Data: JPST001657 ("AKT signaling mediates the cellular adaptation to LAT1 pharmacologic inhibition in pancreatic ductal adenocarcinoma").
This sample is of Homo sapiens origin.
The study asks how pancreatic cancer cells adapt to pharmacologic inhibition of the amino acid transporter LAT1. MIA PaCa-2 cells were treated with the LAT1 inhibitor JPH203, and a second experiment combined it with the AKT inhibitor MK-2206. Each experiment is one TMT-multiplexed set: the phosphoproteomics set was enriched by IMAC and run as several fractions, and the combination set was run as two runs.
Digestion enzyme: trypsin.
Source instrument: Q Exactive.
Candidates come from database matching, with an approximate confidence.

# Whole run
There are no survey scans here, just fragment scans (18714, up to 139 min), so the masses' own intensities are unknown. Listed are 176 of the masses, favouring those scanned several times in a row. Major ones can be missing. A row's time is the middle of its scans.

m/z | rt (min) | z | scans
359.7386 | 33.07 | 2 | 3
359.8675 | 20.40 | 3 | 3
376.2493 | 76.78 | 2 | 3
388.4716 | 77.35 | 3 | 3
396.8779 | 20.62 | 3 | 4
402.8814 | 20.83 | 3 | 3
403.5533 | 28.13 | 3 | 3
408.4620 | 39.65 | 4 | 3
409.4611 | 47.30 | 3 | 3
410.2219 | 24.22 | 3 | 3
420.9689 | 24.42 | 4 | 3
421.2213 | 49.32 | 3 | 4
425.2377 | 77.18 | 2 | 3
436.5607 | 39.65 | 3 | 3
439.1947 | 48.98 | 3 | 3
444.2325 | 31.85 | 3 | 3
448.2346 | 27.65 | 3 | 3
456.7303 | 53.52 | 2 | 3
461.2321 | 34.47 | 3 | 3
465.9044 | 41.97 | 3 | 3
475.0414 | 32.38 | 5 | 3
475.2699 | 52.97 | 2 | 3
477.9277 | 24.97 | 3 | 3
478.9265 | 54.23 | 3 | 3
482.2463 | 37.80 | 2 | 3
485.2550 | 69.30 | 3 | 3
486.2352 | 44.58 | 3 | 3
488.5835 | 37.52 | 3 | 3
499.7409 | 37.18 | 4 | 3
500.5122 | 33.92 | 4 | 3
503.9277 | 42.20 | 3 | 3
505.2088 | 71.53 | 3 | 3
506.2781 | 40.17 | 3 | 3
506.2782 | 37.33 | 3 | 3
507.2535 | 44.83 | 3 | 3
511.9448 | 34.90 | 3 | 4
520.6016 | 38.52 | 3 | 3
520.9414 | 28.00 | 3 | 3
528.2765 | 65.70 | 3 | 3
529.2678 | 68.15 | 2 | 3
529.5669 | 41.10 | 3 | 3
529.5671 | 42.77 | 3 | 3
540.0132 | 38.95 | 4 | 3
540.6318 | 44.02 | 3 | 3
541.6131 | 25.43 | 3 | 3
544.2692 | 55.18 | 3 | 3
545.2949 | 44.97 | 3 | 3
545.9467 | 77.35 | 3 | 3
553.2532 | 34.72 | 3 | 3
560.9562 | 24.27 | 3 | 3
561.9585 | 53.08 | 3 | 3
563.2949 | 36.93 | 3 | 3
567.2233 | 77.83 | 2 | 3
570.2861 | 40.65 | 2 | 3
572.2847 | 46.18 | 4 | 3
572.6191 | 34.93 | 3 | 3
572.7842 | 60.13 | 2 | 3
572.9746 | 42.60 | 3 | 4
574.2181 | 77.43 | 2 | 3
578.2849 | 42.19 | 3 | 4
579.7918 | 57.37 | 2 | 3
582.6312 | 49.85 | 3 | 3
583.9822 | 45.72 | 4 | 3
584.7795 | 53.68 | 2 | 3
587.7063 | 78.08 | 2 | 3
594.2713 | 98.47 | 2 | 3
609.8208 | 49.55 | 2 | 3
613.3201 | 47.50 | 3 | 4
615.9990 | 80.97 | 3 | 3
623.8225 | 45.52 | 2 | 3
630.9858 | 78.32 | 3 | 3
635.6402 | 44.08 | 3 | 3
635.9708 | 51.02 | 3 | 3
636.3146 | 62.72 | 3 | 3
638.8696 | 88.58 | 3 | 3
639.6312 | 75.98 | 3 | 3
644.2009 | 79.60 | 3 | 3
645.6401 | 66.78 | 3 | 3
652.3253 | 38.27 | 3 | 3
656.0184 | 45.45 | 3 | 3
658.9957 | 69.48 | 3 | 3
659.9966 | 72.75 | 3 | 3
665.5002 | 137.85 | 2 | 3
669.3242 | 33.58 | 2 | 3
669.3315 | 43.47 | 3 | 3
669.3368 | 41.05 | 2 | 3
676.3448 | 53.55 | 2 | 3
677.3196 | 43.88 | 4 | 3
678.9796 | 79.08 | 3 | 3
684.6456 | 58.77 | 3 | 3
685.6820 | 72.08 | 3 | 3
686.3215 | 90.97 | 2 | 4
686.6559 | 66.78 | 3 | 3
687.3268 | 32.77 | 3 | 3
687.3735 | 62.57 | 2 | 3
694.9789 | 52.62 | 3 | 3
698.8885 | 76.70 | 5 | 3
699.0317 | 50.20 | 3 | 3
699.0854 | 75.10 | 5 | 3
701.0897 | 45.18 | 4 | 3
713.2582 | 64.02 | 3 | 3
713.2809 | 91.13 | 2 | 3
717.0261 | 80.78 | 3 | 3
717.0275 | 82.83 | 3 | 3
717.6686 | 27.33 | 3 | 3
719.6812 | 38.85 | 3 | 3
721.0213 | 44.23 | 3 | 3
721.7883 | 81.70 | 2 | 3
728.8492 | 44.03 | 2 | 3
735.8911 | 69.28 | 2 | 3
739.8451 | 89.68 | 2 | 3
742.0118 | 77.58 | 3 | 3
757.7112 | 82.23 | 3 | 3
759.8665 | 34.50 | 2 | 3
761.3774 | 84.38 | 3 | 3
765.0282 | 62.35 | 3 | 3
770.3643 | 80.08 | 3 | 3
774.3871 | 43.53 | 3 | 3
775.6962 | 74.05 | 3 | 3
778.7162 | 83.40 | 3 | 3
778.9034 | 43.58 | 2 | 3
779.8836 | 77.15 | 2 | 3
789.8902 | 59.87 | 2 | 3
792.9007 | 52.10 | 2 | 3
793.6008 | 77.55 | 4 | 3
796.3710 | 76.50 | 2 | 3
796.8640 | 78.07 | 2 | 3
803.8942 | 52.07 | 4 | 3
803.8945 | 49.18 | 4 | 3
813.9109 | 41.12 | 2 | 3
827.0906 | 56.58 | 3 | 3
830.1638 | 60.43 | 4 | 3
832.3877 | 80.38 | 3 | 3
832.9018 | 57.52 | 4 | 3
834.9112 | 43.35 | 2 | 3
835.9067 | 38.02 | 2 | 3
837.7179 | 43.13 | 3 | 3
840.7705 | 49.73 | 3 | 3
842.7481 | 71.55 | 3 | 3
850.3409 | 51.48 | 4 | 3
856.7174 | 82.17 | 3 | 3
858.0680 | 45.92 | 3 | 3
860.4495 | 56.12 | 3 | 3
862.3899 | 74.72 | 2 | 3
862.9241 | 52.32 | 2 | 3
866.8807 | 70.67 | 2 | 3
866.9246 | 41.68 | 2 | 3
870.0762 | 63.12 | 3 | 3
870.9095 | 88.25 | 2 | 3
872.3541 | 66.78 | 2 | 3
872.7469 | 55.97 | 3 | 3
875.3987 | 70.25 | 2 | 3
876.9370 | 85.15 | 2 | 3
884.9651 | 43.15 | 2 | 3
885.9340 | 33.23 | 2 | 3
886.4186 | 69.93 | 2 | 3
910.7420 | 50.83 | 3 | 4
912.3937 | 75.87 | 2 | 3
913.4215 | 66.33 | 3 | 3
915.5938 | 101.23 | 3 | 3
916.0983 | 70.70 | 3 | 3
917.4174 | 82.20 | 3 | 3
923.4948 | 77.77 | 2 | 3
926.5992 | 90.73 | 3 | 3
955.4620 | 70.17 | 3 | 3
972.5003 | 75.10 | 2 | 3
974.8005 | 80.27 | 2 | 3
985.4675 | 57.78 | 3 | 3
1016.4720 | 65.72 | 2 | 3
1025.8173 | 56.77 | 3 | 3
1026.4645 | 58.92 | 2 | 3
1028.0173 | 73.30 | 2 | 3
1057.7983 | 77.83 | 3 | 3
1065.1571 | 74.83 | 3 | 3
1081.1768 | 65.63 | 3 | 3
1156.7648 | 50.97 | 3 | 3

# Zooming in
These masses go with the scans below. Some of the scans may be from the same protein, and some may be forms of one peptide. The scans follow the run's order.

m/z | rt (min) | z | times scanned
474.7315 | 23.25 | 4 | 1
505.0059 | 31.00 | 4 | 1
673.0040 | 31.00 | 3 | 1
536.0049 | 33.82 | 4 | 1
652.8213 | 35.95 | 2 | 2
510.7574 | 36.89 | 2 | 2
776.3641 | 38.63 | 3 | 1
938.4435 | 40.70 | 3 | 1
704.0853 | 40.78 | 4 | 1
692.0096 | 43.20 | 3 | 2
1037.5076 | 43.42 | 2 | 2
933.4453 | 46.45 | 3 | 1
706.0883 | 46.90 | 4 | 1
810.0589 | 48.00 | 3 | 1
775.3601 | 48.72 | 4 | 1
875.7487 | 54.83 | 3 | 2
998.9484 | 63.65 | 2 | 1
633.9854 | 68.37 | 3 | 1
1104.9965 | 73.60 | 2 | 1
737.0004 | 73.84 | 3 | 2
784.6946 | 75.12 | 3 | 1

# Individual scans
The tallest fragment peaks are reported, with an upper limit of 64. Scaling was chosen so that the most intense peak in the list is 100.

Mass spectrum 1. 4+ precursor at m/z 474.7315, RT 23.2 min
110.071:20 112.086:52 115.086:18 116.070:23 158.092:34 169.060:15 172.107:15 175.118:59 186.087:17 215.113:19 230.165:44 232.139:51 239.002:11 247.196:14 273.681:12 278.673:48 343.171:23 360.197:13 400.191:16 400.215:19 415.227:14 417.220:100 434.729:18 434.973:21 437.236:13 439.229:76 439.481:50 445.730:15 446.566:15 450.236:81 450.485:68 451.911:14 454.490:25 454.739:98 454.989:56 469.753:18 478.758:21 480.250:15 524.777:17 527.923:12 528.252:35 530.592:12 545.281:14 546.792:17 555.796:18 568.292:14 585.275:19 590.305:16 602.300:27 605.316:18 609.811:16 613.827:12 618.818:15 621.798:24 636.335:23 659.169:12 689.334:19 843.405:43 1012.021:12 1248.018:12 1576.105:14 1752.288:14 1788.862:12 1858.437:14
Fragment matches:
y1	175.118
y2	232.139
y3	360.197
y4	417.220
y5	545.281
y6	602.300
y7	689.334
y9	843.405
y12^2	621.798
y1-NH3	158.092
y2-NH3	215.113
y3-NH3	343.171
y4-NH3	400.191
y5-NH3	528.252
y6-NH3	585.275
b3-H3PO4^2	278.673
b5-H3PO4^2	400.215
precursor-H3PO4^4	450.236
Imm-R-NH3	112.086
precursor-H3PO4^4 M+1	450.485
Possible identities:
- [+229.1629]-RTS[+79.9663]NERPGSGQGQGR 85%
- [+229.1629]-RT[+79.9663]SNERPGSGQGQGR 10%
The doubt is over which residue is modified.

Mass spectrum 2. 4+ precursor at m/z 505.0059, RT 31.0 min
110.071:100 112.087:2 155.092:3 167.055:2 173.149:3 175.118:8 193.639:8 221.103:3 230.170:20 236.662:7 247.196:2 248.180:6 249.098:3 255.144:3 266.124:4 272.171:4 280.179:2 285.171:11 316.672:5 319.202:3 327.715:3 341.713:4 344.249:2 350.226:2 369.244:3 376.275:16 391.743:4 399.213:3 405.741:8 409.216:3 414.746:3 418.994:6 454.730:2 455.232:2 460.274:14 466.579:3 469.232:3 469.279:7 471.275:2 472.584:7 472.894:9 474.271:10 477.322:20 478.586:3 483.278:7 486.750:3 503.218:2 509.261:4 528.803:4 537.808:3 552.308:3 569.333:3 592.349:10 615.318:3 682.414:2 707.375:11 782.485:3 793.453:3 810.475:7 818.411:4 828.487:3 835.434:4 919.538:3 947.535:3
Fragment matches:
y1	376.275
y2	477.322
y3	592.349
y4	707.375
y5	835.434
y6^2	486.750
b1^2	193.639
b5^2	454.730
y5-NH3	818.411
y5-H2O^2	409.216
b3-H3PO4	569.333
b3-H3PO4^2	285.171
b4-H3PO4	682.414
b4-H3PO4^2	341.713
b5-H3PO4	810.475
b5-H3PO4^2	405.741
b6-H3PO4	947.535
b6-H3PO4^2	474.271
QH internal	266.124
Imm-H	110.071
Imm-R-NH3	112.087
whole tag	230.170
b5^2 M+1	455.232
Possible identities:
- [+229.1629]-RNS[+79.9663]LQHHQDDTK[+229.1629] 99%

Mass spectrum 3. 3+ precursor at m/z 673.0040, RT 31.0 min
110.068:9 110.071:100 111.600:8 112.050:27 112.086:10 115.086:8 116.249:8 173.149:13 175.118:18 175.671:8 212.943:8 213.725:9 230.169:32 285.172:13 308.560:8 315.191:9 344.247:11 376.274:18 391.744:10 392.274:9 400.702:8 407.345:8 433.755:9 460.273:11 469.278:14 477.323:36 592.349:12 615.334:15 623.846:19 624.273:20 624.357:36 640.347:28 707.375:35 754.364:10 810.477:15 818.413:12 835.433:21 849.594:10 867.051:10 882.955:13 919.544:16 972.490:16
Same neutral mass as scan 2, at another charge and at about the same time. Shared peaks include that scan's y1, y2, y3, y4 and y5.
Fragment matches:
y1	376.274
y2	477.323
y3	592.349
y4	707.375
y5	835.433
y6	972.490
y5-NH3	818.413
b3-H3PO4^2	285.172
b5-H3PO4	810.477
precursor-H3PO4^3	640.347
Imm-H	110.071
Imm-R-NH3	112.086
whole tag	230.169
Possible identities:
- [+229.1629]-RNS[+79.9663]LQHHQDDTK[+229.1629] 99%

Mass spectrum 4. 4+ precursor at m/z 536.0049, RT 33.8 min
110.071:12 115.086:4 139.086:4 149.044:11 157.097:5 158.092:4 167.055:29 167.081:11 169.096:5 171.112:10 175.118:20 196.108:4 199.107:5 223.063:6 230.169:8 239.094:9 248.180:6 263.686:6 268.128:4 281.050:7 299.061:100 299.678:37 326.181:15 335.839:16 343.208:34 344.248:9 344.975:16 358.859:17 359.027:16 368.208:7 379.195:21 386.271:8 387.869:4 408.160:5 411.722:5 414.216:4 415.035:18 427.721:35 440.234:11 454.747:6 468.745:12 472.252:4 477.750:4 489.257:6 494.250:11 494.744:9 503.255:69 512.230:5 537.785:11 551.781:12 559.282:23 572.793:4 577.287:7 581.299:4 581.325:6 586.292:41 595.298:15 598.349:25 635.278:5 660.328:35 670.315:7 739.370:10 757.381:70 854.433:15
Fragment matches:
y1	175.118
y3	343.208
y4	472.252
y5	559.282
y6	660.328
y7	757.381
y7^2	379.195
y8	854.433
y8^2	427.721
b1	386.271
b3	598.349
b3^2	299.678
b4^2	368.208
b5^2	411.722
b6^2	440.234
b7^2	468.745
y1-NH3	158.092
y3-NH3	326.181
y7-H2O	739.370
b3-NH3	581.325
b8-H3PO4^2	503.255
b9-H3PO4^2	551.781
b10-H3PO4^2	595.298
b10-H2O^2	635.278
PA internal	169.096
PT-CO internal	171.112
PT internal	199.107
PPTSE internal	512.230
Imm-H	110.071
whole tag	230.169
Possible identities:
- [+229.1629]-RPDHSGGS[+79.9663]PSPPTSEPAR 95%

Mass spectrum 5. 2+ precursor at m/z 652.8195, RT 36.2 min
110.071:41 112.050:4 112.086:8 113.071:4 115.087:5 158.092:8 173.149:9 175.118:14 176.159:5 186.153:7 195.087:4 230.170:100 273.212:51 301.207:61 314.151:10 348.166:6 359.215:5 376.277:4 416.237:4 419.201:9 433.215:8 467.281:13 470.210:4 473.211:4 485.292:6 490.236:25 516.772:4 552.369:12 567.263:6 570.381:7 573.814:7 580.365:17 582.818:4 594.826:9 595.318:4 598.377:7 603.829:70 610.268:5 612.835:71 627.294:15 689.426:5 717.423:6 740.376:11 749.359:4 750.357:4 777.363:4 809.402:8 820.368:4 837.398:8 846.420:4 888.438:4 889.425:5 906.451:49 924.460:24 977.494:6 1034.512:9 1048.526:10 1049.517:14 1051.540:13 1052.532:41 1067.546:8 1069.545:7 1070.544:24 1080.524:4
Fragment matches:
y1	175.118
y5	433.215
y6	490.236
y7	627.294
y7^2	314.151
y8	740.376
b1	301.207
y1-NH3	158.092
y6-NH3	473.211
y7-NH3	610.268
y9-H3PO4	809.402
y10-H3PO4	906.451
b3-H3PO4	467.281
b4-H3PO4	580.365
b5-H3PO4	717.423
b5-H3PO4^2	359.215
b7-H3PO4^2	416.237
b10-H3PO4^2	516.772
a1	273.212
precursor-H3PO4^2	603.829
HG internal	195.087
Imm-H	110.071
Imm-R-NH3	112.086
whole tag	230.170
Possible identities:
- [+229.1629]-APS[+79.9663]IHGGSGGR 99%

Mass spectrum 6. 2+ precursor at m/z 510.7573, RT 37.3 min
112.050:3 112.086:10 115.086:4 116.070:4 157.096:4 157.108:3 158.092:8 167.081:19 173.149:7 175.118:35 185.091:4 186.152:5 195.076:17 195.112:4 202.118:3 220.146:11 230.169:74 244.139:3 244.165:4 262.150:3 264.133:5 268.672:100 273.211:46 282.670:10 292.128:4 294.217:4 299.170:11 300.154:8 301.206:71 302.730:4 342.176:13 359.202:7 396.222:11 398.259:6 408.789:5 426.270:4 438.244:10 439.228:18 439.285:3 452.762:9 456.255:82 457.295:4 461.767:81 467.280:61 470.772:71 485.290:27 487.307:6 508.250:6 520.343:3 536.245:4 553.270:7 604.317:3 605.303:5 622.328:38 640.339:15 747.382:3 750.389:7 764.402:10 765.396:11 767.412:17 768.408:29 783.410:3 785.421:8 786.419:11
Fragment matches:
y1	175.118
y2	262.150
y3	359.202
y4	456.255
b1	301.206
b2	398.259
y1-H2O	157.108
y1-NH3	158.092
y2-H2O	244.139
y3-NH3	342.176
y4-H2O	438.244
y4-NH3	439.228
y6-H3PO4	622.328
b3-H3PO4	467.280
a1	273.211
precursor-H3PO4^2	461.767
PS-CO internal	157.096
PS-H2O internal	167.081
PS internal	185.091
PP internal	195.112
Imm-R-NH3	112.086
whole tag	230.169
Possible identities:
- [+229.1629]-APS[+79.9663]PPSR 99%

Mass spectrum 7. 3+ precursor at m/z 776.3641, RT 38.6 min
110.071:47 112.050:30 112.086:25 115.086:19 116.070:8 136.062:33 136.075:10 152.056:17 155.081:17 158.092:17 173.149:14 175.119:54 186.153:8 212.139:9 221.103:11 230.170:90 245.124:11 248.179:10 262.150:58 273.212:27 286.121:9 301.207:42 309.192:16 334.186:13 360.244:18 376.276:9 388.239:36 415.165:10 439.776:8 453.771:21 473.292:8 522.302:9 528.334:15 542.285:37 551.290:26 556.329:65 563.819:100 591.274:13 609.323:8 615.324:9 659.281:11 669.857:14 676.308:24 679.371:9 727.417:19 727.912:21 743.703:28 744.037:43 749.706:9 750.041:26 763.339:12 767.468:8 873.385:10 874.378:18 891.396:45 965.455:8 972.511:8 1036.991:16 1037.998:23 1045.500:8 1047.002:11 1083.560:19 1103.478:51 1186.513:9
Fragment matches:
y1	175.119
y2	262.150
y6	676.308
y7	763.339
y8	891.396
y10	1103.478
b1	301.207
b2	388.239
b4	556.329
b7^2	453.771
b8^2	522.302
y1-NH3	158.092
y2-NH3	245.124
y6-NH3	659.281
y8-H2O	873.385
y8-NH3	874.378
y11-H3PO4	1186.513
b9-H3PO4^2	563.819
b11-H3PO4^2	669.857
a1	273.212
a2	360.244
a4	528.334
precursor-H3PO4^3	743.703
PG internal	155.081
PGM internal	286.121
PGME internal	415.165
Imm-H	110.071
Imm-R-NH3	112.086
whole tag	230.170
precursor-H3PO4^3 M+1	744.037
Possible identities:
- [+229.1629]-ASPAPPRHT[+79.9663]PDQSPGMESR 99%

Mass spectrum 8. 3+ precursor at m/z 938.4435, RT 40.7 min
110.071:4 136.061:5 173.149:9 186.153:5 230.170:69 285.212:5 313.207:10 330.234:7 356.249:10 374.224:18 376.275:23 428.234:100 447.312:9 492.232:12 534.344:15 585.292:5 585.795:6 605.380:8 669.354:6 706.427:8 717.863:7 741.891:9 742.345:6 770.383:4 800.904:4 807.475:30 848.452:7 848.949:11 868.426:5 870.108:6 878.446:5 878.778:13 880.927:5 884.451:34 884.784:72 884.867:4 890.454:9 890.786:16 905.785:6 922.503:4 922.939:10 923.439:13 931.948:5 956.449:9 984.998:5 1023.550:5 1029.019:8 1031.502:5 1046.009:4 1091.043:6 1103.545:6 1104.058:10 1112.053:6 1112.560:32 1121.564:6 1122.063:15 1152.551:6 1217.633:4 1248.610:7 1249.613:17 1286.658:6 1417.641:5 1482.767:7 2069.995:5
Fragment matches:
y1	376.275
y2	447.312
y3	534.344
y4	605.380
y5	706.427
y6	807.475
y7	922.503
y8	1023.550
y10	1217.633
y12^2	742.345
b2	492.232
y11-H3PO4	1286.658
y13-H3PO4	1482.767
y13-H3PO4^2	741.891
y15-H3PO4^2	848.452
y18-H3PO4^2	984.998
y21-H3PO4^2	1112.560
y21-H2O^2	1152.551
b2-CH4SO	428.234
b6-CH4SO	770.383
b8-CH4SO	956.449
precursor-H3PO4^3	905.785
Imm-H	110.071
whole tag	230.170
y15-H3PO4^2 M+1	848.949
Possible identities:
- [+229.1629]-M[+15.9949]DPASSGEGRPVS[+79.9663]GHTDTTASAK[+229.1629] 98%

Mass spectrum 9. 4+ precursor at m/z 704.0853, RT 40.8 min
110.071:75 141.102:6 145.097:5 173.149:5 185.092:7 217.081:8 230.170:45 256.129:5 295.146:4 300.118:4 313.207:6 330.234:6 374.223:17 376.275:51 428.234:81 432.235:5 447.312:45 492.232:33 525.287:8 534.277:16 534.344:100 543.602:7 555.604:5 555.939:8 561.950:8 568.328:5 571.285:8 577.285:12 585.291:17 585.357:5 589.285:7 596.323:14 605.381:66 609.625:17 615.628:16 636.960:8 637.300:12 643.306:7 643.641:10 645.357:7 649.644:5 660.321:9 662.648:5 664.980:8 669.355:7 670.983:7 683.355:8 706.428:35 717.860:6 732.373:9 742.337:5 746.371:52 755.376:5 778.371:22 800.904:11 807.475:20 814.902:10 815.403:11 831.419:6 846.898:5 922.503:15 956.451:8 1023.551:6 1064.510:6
Same neutral mass as scan 8, at another charge and at about the same time. A modification may sit on another residue here, which would move the fragments between the two sites. Shared peaks include scan 8's y1, y2, y3, y4, y5, y6, y7 and y8.
Fragment matches:
y1	376.275
y2	447.312
y3	534.344
y4	605.381
y5	706.428
y6	807.475
y7	922.503
y8	1023.551
b2	492.232
b3	589.285
b4	660.321
b2-CH4SO	428.234
b3-CH4SO	525.287
b4-CH4SO	596.323
b14-H3PO4^2	778.371
b15-H3PO4^2	846.898
TD internal	217.081
Imm-H	110.071
whole tag	230.170
Possible identities:
- [+229.1629]-M[+15.9949]DPAS[+79.9663]SGEGRPVSGHTDTTASAK[+229.1629] 55%
- [+229.1629]-M[+15.9949]DPASS[+79.9663]GEGRPVSGHTDTTASAK[+229.1629] 35%
- [+229.1629]-M[+15.9949]DPASSGEGRPVS[+79.9663]GHTDTTASAK[+229.1629] 10%
The doubt is over which residue is modified.

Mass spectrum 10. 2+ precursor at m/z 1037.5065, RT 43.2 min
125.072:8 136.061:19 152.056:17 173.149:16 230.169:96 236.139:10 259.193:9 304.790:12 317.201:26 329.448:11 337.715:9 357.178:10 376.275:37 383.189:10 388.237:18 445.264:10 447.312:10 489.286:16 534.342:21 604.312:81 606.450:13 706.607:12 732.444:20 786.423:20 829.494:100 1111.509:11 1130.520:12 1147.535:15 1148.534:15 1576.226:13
Fragment matches:
y1	376.275
y2	447.312
y3	534.342
y5	732.444
y6	829.494
b1	317.201
b2	388.237
b3	489.286
b4	604.312
b10-H3PO4	1147.535
PTSA internal	357.178
PPTS internal	383.189
whole tag	230.169
b10-H3PO4 M+1	1148.534
Possible identities:
- [+229.1629]-SATDGNTSTT[+79.9663]PPTSAK[+229.1629] 60%
- [+229.1629]-SATDGNT[+79.9663]STTPPTSAK[+229.1629] 15%
- [+229.1629]-SATDGNTS[+79.9663]TTPPTSAK[+229.1629] 15%
- [+229.1629]-SATDGNTST[+79.9663]TPPTSAK[+229.1629] 10%
The doubt is over which residue is modified.

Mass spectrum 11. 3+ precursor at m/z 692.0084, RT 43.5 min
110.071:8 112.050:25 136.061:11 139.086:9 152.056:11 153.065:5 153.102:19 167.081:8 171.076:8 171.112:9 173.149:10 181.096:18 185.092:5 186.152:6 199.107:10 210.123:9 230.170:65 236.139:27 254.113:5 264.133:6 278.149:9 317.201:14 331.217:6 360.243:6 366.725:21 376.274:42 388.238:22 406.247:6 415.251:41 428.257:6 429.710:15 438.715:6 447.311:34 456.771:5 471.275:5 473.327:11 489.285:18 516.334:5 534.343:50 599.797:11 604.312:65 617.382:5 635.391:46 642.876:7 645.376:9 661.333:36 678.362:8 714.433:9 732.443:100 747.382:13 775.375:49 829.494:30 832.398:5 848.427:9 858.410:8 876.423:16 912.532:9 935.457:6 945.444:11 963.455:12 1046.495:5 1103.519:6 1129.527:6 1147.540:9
Fragment matches:
y1	376.274
y2	447.311
y3	534.343
y4	635.391
y5	732.443
y5^2	366.725
y6	829.494
y6^2	415.251
y9^2	599.797
b1	317.201
b2	388.238
b3	489.285
b4	604.312
b5	661.333
b6	775.375
b7	876.423
b8	963.455
y3-H2O	516.334
y4-H2O	617.382
y5-H2O	714.433
y6-H2O^2	406.247
y7-H3PO4	912.532
y7-H3PO4^2	456.771
b3-H2O	471.275
b7-H2O	858.410
b8-H2O	945.444
b9-H2O	1046.495
b10-H3PO4	1147.540
a2	360.243
a6	747.382
a7	848.427
a8	935.457
PT-CO internal	171.112
PT-H2O internal	181.096
PT internal	199.107
whole tag	230.170
Possible identities:
- [+229.1629]-SATDGNTSTT[+79.9663]PPTSAK[+229.1629] 95%

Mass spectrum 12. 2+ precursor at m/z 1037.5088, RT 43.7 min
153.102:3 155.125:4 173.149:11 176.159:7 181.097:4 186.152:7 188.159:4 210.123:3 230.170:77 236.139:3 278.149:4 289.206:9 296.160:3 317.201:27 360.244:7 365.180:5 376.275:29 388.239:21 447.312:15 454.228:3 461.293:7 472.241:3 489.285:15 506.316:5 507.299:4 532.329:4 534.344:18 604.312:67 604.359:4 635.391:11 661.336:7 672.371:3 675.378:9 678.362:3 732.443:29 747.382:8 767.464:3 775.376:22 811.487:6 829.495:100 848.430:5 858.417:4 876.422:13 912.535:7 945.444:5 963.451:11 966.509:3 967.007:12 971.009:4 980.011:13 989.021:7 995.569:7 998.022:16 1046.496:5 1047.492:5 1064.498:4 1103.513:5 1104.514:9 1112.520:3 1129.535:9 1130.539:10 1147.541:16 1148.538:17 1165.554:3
The same neutral mass as scan 11, at another charge and at about the same time. The peaks in common include scan 11's b7, b8, y1, y2, y3, y4, y5 and y6.
Fragment matches:
y1	376.275
y2	447.312
y3	534.344
y4	635.391
y5	732.443
y6	829.495
b1	317.201
b2	388.239
b3	489.285
b4	604.312
b5	661.336
b6	775.376
b7	876.422
b8	963.451
b9	1064.498
y6-H2O	811.487
y7-H3PO4	912.535
y8-H3PO4^2	507.299
b7-H2O	858.417
b8-H2O	945.444
b9-H2O	1046.496
b10-H3PO4	1147.541
a1	289.206
a2	360.244
a3	461.293
a6	747.382
a7	848.430
PPT-H2O internal	278.149
PPT internal	296.160
PPTSA internal	454.228
whole tag	230.170
b9-H2O M+1	1047.492
b10-H3PO4 M+1	1148.538
Possible identities:
- [+229.1629]-SATDGNTSTT[+79.9663]PPTSAK[+229.1629] 98%

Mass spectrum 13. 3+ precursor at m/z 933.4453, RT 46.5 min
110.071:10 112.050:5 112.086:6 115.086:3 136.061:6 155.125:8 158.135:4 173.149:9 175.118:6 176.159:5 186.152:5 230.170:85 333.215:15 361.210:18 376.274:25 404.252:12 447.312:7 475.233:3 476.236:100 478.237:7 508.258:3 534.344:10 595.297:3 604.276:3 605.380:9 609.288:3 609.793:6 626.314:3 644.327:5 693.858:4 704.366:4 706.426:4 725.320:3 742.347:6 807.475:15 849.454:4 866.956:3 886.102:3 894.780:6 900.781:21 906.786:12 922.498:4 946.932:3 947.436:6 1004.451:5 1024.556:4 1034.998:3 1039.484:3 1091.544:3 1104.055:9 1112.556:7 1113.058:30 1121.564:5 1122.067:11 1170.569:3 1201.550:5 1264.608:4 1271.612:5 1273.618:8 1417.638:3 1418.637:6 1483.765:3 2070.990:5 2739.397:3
Fragment matches:
y1	376.274
y2	447.312
y3	534.344
y4	605.380
y5	706.426
y6	807.475
y7	922.498
y12^2	742.347
b1	361.210
b2	476.236
b4	644.327
b8	1004.451
b10^2	609.288
y21-H3PO4^2	1112.556
b4-H2O	626.314
b17-H3PO4^2	946.932
a1	333.215
Imm-H	110.071
Imm-R-NH3	112.086
whole tag	230.170
b10^2 M+1	609.793
b17-H3PO4^2 M+1	947.436
y21-H3PO4^2 M+1	1113.058
Possible identities:
- [+229.1629]-MDPASSGEGRPVS[+79.9663]GHTDTTASAK[+229.1629] at M+1 55%
- [+229.1629]-MDPASSGEGRPVSGHT[+79.9663]DTTASAK[+229.1629] at M+1 40%
The doubt is over which residue is modified.

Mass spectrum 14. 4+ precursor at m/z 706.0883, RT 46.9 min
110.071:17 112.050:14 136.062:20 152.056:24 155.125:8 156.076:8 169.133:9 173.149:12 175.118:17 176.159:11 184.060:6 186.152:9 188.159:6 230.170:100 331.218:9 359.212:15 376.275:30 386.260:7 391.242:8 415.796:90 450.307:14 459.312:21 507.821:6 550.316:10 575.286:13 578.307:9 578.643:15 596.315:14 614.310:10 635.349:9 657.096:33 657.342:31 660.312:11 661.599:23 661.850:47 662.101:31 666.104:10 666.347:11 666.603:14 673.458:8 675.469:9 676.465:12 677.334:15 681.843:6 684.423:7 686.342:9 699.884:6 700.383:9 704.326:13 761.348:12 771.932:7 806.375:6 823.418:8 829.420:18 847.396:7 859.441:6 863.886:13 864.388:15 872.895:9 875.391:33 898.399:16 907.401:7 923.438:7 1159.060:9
Fragment matches:
y1	376.275
y3^2	415.796
b1	359.212
b3	575.286
b4	704.326
b5	761.348
b6	875.391
b9^2	614.310
y4-H3PO4^2	450.307
y5-H3PO4^2	507.821
b11-H3PO4^2	677.334
b13-H3PO4^2	806.375
b14-H3PO4^2	863.886
a1	331.218
a6	847.396
whole tag	230.170
b14-H3PO4^2 M+1	864.388
Possible identities:
- [+229.1629]-ESEEGNPVRGS[+79.9663]EEDS[+79.9663]PK[+229.1629]K[+229.1629] 99%

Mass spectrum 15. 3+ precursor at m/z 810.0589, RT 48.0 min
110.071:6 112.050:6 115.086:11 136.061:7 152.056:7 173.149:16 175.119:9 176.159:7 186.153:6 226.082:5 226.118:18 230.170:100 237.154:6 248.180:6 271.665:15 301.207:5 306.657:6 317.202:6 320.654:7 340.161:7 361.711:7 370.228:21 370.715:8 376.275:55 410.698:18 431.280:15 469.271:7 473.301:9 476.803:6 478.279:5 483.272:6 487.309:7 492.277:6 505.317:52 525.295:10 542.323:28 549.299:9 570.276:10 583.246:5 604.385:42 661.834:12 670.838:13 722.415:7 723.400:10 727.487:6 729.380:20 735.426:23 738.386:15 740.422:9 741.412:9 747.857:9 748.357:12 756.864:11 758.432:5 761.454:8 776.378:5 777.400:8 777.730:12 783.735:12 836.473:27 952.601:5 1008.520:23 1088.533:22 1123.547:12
Fragment matches:
y1	376.275
y2	505.317
y3	604.385
y4	735.426
y5	836.473
y7	1008.520
y8	1123.547
b1	317.202
b2	473.301
b2^2	237.154
b3^2	320.654
y2-H2O	487.309
b3-H3PO4	542.323
b3-H3PO4^2	271.665
b5-H3PO4	740.422
b5-H3PO4^2	370.715
b5-H2O^2	410.698
b7-H3PO4^2	483.272
b10-H3PO4^2	661.834
b12-H3PO4^2	747.857
precursor-H3PO4^3	777.400
PQ internal	226.118
PQN internal	340.161
PQNQD internal	583.246
whole tag	230.170
b12-H3PO4^2 M+1	748.357
precursor-H3PO4^3 M+1	777.730
Possible identities:
- [+229.1629]-SRS[+79.9663]PTPQNQDGDTMVEK[+229.1629] 98%

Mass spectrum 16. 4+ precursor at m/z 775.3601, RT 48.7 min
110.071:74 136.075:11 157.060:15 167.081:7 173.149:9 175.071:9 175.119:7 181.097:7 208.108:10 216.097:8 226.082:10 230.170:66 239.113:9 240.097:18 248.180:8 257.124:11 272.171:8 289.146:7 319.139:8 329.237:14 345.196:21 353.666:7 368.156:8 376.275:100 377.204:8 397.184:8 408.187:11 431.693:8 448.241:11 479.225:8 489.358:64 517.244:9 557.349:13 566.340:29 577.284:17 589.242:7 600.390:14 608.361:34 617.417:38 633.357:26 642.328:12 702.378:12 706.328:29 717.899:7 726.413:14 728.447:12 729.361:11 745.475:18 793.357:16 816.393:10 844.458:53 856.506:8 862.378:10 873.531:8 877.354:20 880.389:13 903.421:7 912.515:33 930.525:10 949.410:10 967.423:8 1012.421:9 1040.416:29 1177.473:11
Fragment matches:
y1	376.275
y2	489.358
y3	617.417
y4	745.475
y5	873.531
b1	377.204
b2	448.241
b3	577.284
b4	706.328
b5	793.357
b6	880.389
b7	967.423
y3-NH3	600.390
y4-NH3	728.447
y5-NH3	856.506
b4-CH4SO	642.328
b5-CH4SO	729.361
b6-CH4SO	816.393
b6-H2O	862.378
b7-CH4SO	903.421
b7-H2O	949.410
whole tag	230.170
Possible identities:
- [+229.1629]-M[+15.9949]AEESSSSSSSSS[+79.9663]PTAATSQQQQLK[+229.1629] 30%
- [+229.1629]-M[+15.9949]AEESSSSS[+79.9663]SSSSPTAATSQQQQLK[+229.1629] 10%
- [+229.1629]-M[+15.9949]AEESSSS[+79.9663]SSSSSPTAATSQQQQLK[+229.1629] 10%
- [+229.1629]-M[+15.9949]AEESSSSSS[+79.9663]SSSPTAATSQQQQLK[+229.1629] 10%
The doubt is over which residue is modified.

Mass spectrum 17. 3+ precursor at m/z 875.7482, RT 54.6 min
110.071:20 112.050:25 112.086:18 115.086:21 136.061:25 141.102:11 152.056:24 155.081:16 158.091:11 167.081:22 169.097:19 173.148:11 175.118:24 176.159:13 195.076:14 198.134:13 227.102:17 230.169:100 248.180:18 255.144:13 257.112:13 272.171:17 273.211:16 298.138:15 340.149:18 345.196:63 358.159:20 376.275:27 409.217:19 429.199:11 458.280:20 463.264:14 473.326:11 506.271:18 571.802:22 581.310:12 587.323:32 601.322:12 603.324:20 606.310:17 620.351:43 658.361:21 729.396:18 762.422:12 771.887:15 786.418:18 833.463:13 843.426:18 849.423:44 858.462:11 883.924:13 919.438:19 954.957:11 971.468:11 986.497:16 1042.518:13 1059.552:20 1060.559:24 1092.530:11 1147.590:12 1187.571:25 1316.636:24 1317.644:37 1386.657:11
Fragment matches:
y1	175.118
y2	272.171
y6	620.351
y8	762.422
y9	833.463
y11	1059.552
y13	1316.636
b1	345.196
b2	458.280
b3	587.323
b4	658.361
b5	729.396
b6	786.418
b8	986.497
b9^2	571.802
y1-NH3	158.091
y2-NH3	255.144
y4-NH3	409.217
y5-NH3	506.271
y6-NH3	603.324
y11-NH3	1042.518
b10-H3PO4^2	606.310
PEA internal	298.138
Imm-R-NH3	112.086
whole tag	230.169
y11 M+1	1060.559
y13 M+1	1317.644
Possible identities:
- [+229.1629]-DLEAAGAERS[+79.9663]PC[+57.0215]PEAAAPPPGPR 99%

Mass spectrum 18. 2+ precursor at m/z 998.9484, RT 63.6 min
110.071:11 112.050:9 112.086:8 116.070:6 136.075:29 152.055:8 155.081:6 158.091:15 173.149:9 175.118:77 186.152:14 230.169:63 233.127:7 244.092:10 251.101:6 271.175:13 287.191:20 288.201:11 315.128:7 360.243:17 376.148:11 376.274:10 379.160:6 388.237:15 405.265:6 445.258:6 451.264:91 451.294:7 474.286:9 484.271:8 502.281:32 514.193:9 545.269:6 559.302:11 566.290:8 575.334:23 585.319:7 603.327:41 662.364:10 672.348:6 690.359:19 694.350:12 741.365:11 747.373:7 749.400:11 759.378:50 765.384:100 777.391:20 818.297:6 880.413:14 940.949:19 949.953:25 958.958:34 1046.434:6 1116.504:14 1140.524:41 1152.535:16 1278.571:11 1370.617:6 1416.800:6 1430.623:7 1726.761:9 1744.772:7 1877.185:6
Fragment matches:
y1	175.118
y2	288.201
y3	451.264
y4	566.290
y6	694.350
y7	765.384
y8	880.413
y10	1140.524
b1	287.191
b2	388.237
b3	502.281
b4	603.327
b5	690.359
y1-NH3	158.091
y2-NH3	271.175
y7-H2O	747.373
b3-H2O	484.271
b4-H2O	585.319
b5-H2O	672.348
b6-H3PO4	759.378
a2	360.243
a3	474.286
a4	575.334
a5	662.364
precursor-H3PO4^2	949.953
DAG internal	244.092
DAGA internal	315.128
PYD internal	376.148
Imm-R-NH3	112.086
Imm-Y	136.075
whole tag	230.169
Possible identities:
- [+229.1629]-GTNTSS[+79.9663]PYDAGADYLR 99%

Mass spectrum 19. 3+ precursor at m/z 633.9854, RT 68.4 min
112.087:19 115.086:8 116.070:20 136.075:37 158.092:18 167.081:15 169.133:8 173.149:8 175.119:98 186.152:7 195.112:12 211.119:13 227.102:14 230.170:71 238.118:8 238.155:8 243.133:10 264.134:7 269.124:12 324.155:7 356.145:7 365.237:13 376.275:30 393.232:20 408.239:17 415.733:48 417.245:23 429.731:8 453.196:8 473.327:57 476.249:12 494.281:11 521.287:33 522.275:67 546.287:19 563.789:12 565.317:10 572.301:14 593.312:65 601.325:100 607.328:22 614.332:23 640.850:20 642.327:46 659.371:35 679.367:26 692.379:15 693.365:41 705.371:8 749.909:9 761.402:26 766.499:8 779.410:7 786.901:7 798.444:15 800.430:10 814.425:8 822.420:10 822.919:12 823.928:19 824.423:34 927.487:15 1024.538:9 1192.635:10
Fragment matches:
y1	175.119
y3	417.245
y4	546.287
y5	659.371
y6^2	408.239
y8^2	521.287
b1	393.232
b2	522.275
b3	593.312
b4	692.379
y1-NH3	158.092
y6-NH3	798.444
y7-NH3	927.487
y8-NH3	1024.538
y11-H3PO4^2	640.850
y12-H3PO4^2	705.371
b5-H3PO4	761.402
b8-H3PO4^2	572.301
b10-H3PO4^2	693.365
b11-H3PO4^2	749.909
b12-H3PO4^2	814.425
a1	365.237
a2	494.281
a3	565.317
precursor-H3PO4^3	601.325
PE internal	227.102
LE internal	243.133
Imm-R-NH3	112.087
Imm-Y	136.075
whole tag	230.170
Possible identities:
- [+229.1629]-YEAVS[+79.9663]PERLELER 99%

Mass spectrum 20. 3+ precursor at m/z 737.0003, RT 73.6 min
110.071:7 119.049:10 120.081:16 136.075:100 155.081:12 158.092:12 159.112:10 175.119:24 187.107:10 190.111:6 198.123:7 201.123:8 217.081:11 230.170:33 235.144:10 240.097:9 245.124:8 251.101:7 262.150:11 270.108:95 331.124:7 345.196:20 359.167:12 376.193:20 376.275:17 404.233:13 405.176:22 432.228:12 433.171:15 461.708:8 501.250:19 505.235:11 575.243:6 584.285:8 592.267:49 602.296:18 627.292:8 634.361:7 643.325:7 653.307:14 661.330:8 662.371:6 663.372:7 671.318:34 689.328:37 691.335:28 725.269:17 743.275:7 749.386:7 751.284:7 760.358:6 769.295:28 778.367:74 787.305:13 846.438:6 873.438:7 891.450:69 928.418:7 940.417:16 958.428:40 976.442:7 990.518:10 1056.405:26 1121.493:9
Fragment matches:
y1	175.119
y2	262.150
y3	376.193
y4	505.235
y5	592.267
y6	691.335
y7	778.367
y8	891.450
y9	990.518
b1	345.196
b2	432.228
b5	787.305
b8	1056.405
y1-NH3	158.092
y2-NH3	245.124
y3-NH3	359.167
y5-NH3	575.243
y7-H2O	760.358
y8-H2O	873.438
b3-H3PO4	501.250
b4-H3PO4	602.296
b5-H3PO4	689.328
b5-H2O	769.295
b8-H3PO4	958.428
b9-H3PO4	1121.493
a2	404.233
PG internal	155.081
SV-CO internal	159.112
SV internal	187.107
LS internal	201.123
SE internal	217.081
PGD internal	270.108
SEN internal	331.124
PGDY internal	433.171
Imm-Y	136.075
whole tag	230.170
Possible identities:
- [+229.1629]-DSS[+79.9663]TSPGDYVLSVSENSR 70%
- [+229.1629]-DSSTS[+79.9663]PGDYVLSVSENSR 15%
- [+229.1629]-DSST[+79.9663]SPGDYVLSVSENSR 10%
The doubt is over which residue is modified.

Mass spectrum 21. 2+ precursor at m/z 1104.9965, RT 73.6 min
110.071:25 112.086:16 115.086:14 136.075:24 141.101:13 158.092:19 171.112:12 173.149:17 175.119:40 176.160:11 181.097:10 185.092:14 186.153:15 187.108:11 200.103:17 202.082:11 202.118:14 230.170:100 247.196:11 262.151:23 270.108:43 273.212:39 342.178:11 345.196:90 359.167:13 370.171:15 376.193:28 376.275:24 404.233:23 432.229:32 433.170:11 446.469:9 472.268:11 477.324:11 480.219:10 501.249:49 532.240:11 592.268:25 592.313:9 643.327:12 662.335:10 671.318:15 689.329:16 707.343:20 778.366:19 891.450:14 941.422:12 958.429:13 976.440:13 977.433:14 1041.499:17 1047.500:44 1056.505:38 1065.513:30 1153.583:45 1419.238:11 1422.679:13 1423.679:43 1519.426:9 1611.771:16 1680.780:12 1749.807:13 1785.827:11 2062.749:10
Fragment matches:
y1	175.119
y2	262.151
y3	376.193
y5	592.268
y7	778.366
y8	891.450
y10	1153.583
y13	1422.679
b1	345.196
b2	432.229
y1-NH3	158.092
y3-NH3	359.167
b3-H2O	501.249
b5-H3PO4	689.329
b8-H3PO4	958.429
a2	404.233
PGD internal	270.108
PGDY internal	433.170
PGDYV internal	532.240
Imm-R-NH3	112.086
Imm-Y	136.075
whole tag	230.170
Possible identities:
- [+229.1629]-DSSTS[+79.9663]PGDYVLSVSENSR 50%
- [+229.1629]-DSS[+79.9663]TSPGDYVLSVSENSR 30%
- [+229.1629]-DSST[+79.9663]SPGDYVLSVSENSR 15%
The doubt is over which residue is modified.

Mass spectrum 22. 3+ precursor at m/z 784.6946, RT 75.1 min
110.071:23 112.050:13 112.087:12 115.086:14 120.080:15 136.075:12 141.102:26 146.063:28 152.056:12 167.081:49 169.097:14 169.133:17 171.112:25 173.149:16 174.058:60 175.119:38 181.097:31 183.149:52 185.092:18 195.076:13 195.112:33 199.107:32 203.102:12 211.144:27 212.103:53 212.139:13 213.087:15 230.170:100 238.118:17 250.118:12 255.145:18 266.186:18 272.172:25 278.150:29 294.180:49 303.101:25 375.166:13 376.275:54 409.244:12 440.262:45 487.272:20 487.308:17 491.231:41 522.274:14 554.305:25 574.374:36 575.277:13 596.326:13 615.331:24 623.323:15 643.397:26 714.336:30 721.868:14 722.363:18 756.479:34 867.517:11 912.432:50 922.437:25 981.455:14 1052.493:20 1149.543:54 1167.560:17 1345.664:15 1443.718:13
Fragment matches:
y1	175.119
y2	272.172
y4	440.262
y5	554.305
y6	714.336
y8	912.432
b1	174.058
b2	303.101
y2-NH3	255.145
y9-H3PO4	981.455
y9-H3PO4^2	491.231
y10-H3PO4	1052.493
y11-H3PO4	1149.543
y11-H3PO4^2	575.277
y13-H3PO4	1345.664
y14-H3PO4^2	721.868
a1	146.063
PPV internal	294.180
PTPL internal	409.244
Imm-R-NH3	112.087
y14-H3PO4^2 M+1	722.363
Possible identities:
- [+42.0106]-METPTPLPPVPAS[+79.9663]PTC[+57.0215]NPAPR 99%

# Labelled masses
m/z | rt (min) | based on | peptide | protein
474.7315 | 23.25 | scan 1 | [+229.1629]-RTS[+79.9663]NERPGSGQGQGR (site uncertain) | SNIP1
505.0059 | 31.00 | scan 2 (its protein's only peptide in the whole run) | [+229.1629]-RNS[+79.9663]LQHHQDDTK[+229.1629] | CEP128 (rests on one peptide)
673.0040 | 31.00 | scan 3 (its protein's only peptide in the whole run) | [+229.1629]-RNS[+79.9663]LQHHQDDTK[+229.1629] | CEP128 (rests on one peptide)
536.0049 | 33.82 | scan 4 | [+229.1629]-RPDHSGGS[+79.9663]PSPPTSEPAR | SNIP1
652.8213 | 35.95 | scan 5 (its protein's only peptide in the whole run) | [+229.1629]-APS[+79.9663]IHGGSGGR | KRT19 (or a close relative) (rests on one peptide)
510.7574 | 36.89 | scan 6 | [+229.1629]-APS[+79.9663]PPSR | GPRIN1
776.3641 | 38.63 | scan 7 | [+229.1629]-ASPAPPRHT[+79.9663]PDQSPGMESR | GPRIN1
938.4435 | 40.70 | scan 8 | [+229.1629]-M[+15.9949]DPASSGEGRPVS[+79.9663]GHTDTTASAK[+229.1629] | GPRIN1
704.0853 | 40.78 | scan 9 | [+229.1629]-M[+15.9949]DPAS[+79.9663]SGEGRPVSGHTDTTASAK[+229.1629] (site uncertain) | GPRIN1
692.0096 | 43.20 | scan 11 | [+229.1629]-SATDGNTSTT[+79.9663]PPTSAK[+229.1629] | CUL4B
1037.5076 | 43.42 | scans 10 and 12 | [+229.1629]-SATDGNTSTT[+79.9663]PPTSAK[+229.1629] | CUL4B
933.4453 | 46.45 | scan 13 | [+229.1629]-MDPASSGEGRPVS[+79.9663]GHTDTTASAK[+229.1629] at M+1 (site uncertain) | GPRIN1
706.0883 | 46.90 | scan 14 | [+229.1629]-ESEEGNPVRGS[+79.9663]EEDS[+79.9663]PK[+229.1629]K[+229.1629] | HTATSF1
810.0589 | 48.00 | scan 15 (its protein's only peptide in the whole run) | [+229.1629]-SRS[+79.9663]PTPQNQDGDTMVEK[+229.1629] | GRAMD1B (rests on one peptide)
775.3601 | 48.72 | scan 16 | [+229.1629]-M[+15.9949]AEESSSSSSSSS[+79.9663]PTAATSQQQQLK[+229.1629] (only a guess) | CUL4B, if the peptide is right
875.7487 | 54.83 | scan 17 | [+229.1629]-DLEAAGAERS[+79.9663]PC[+57.0215]PEAAAPPPGPR | GPRIN1
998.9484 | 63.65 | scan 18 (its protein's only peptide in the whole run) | [+229.1629]-GTNTSS[+79.9663]PYDAGADYLR | ZNF280C (rests on one peptide)
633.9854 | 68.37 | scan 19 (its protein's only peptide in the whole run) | [+229.1629]-YEAVS[+79.9663]PERLELER | MAML1 (rests on one peptide)
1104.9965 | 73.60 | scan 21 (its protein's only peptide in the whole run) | [+229.1629]-DSSTS[+79.9663]PGDYVLSVSENSR (site uncertain) | CRK (rests on one peptide)
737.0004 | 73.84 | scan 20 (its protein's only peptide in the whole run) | [+229.1629]-DSS[+79.9663]TSPGDYVLSVSENSR (site uncertain) | CRK (rests on one peptide)
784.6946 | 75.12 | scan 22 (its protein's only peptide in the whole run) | [+42.0106]-METPTPLPPVPAS[+79.9663]PTC[+57.0215]NPAPR | ZBTB9 (rests on one peptide)

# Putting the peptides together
- Scans 1 and 4: 2 peptides of Smad nuclear-interacting protein 1 (SNIP1, Q8TAD8). These scans cover residues 45-62 and 151-165 of its 396 residues.
- Scans 6, 7, 8, 9, 13 and 17: 4 peptides of G protein-regulated inducer of neurite outgrowth 1 (GPRIN1, Q7Z2K8). These scans cover residues 52-70, 377-399, 767-789 and 848-854 of its 1008 residues.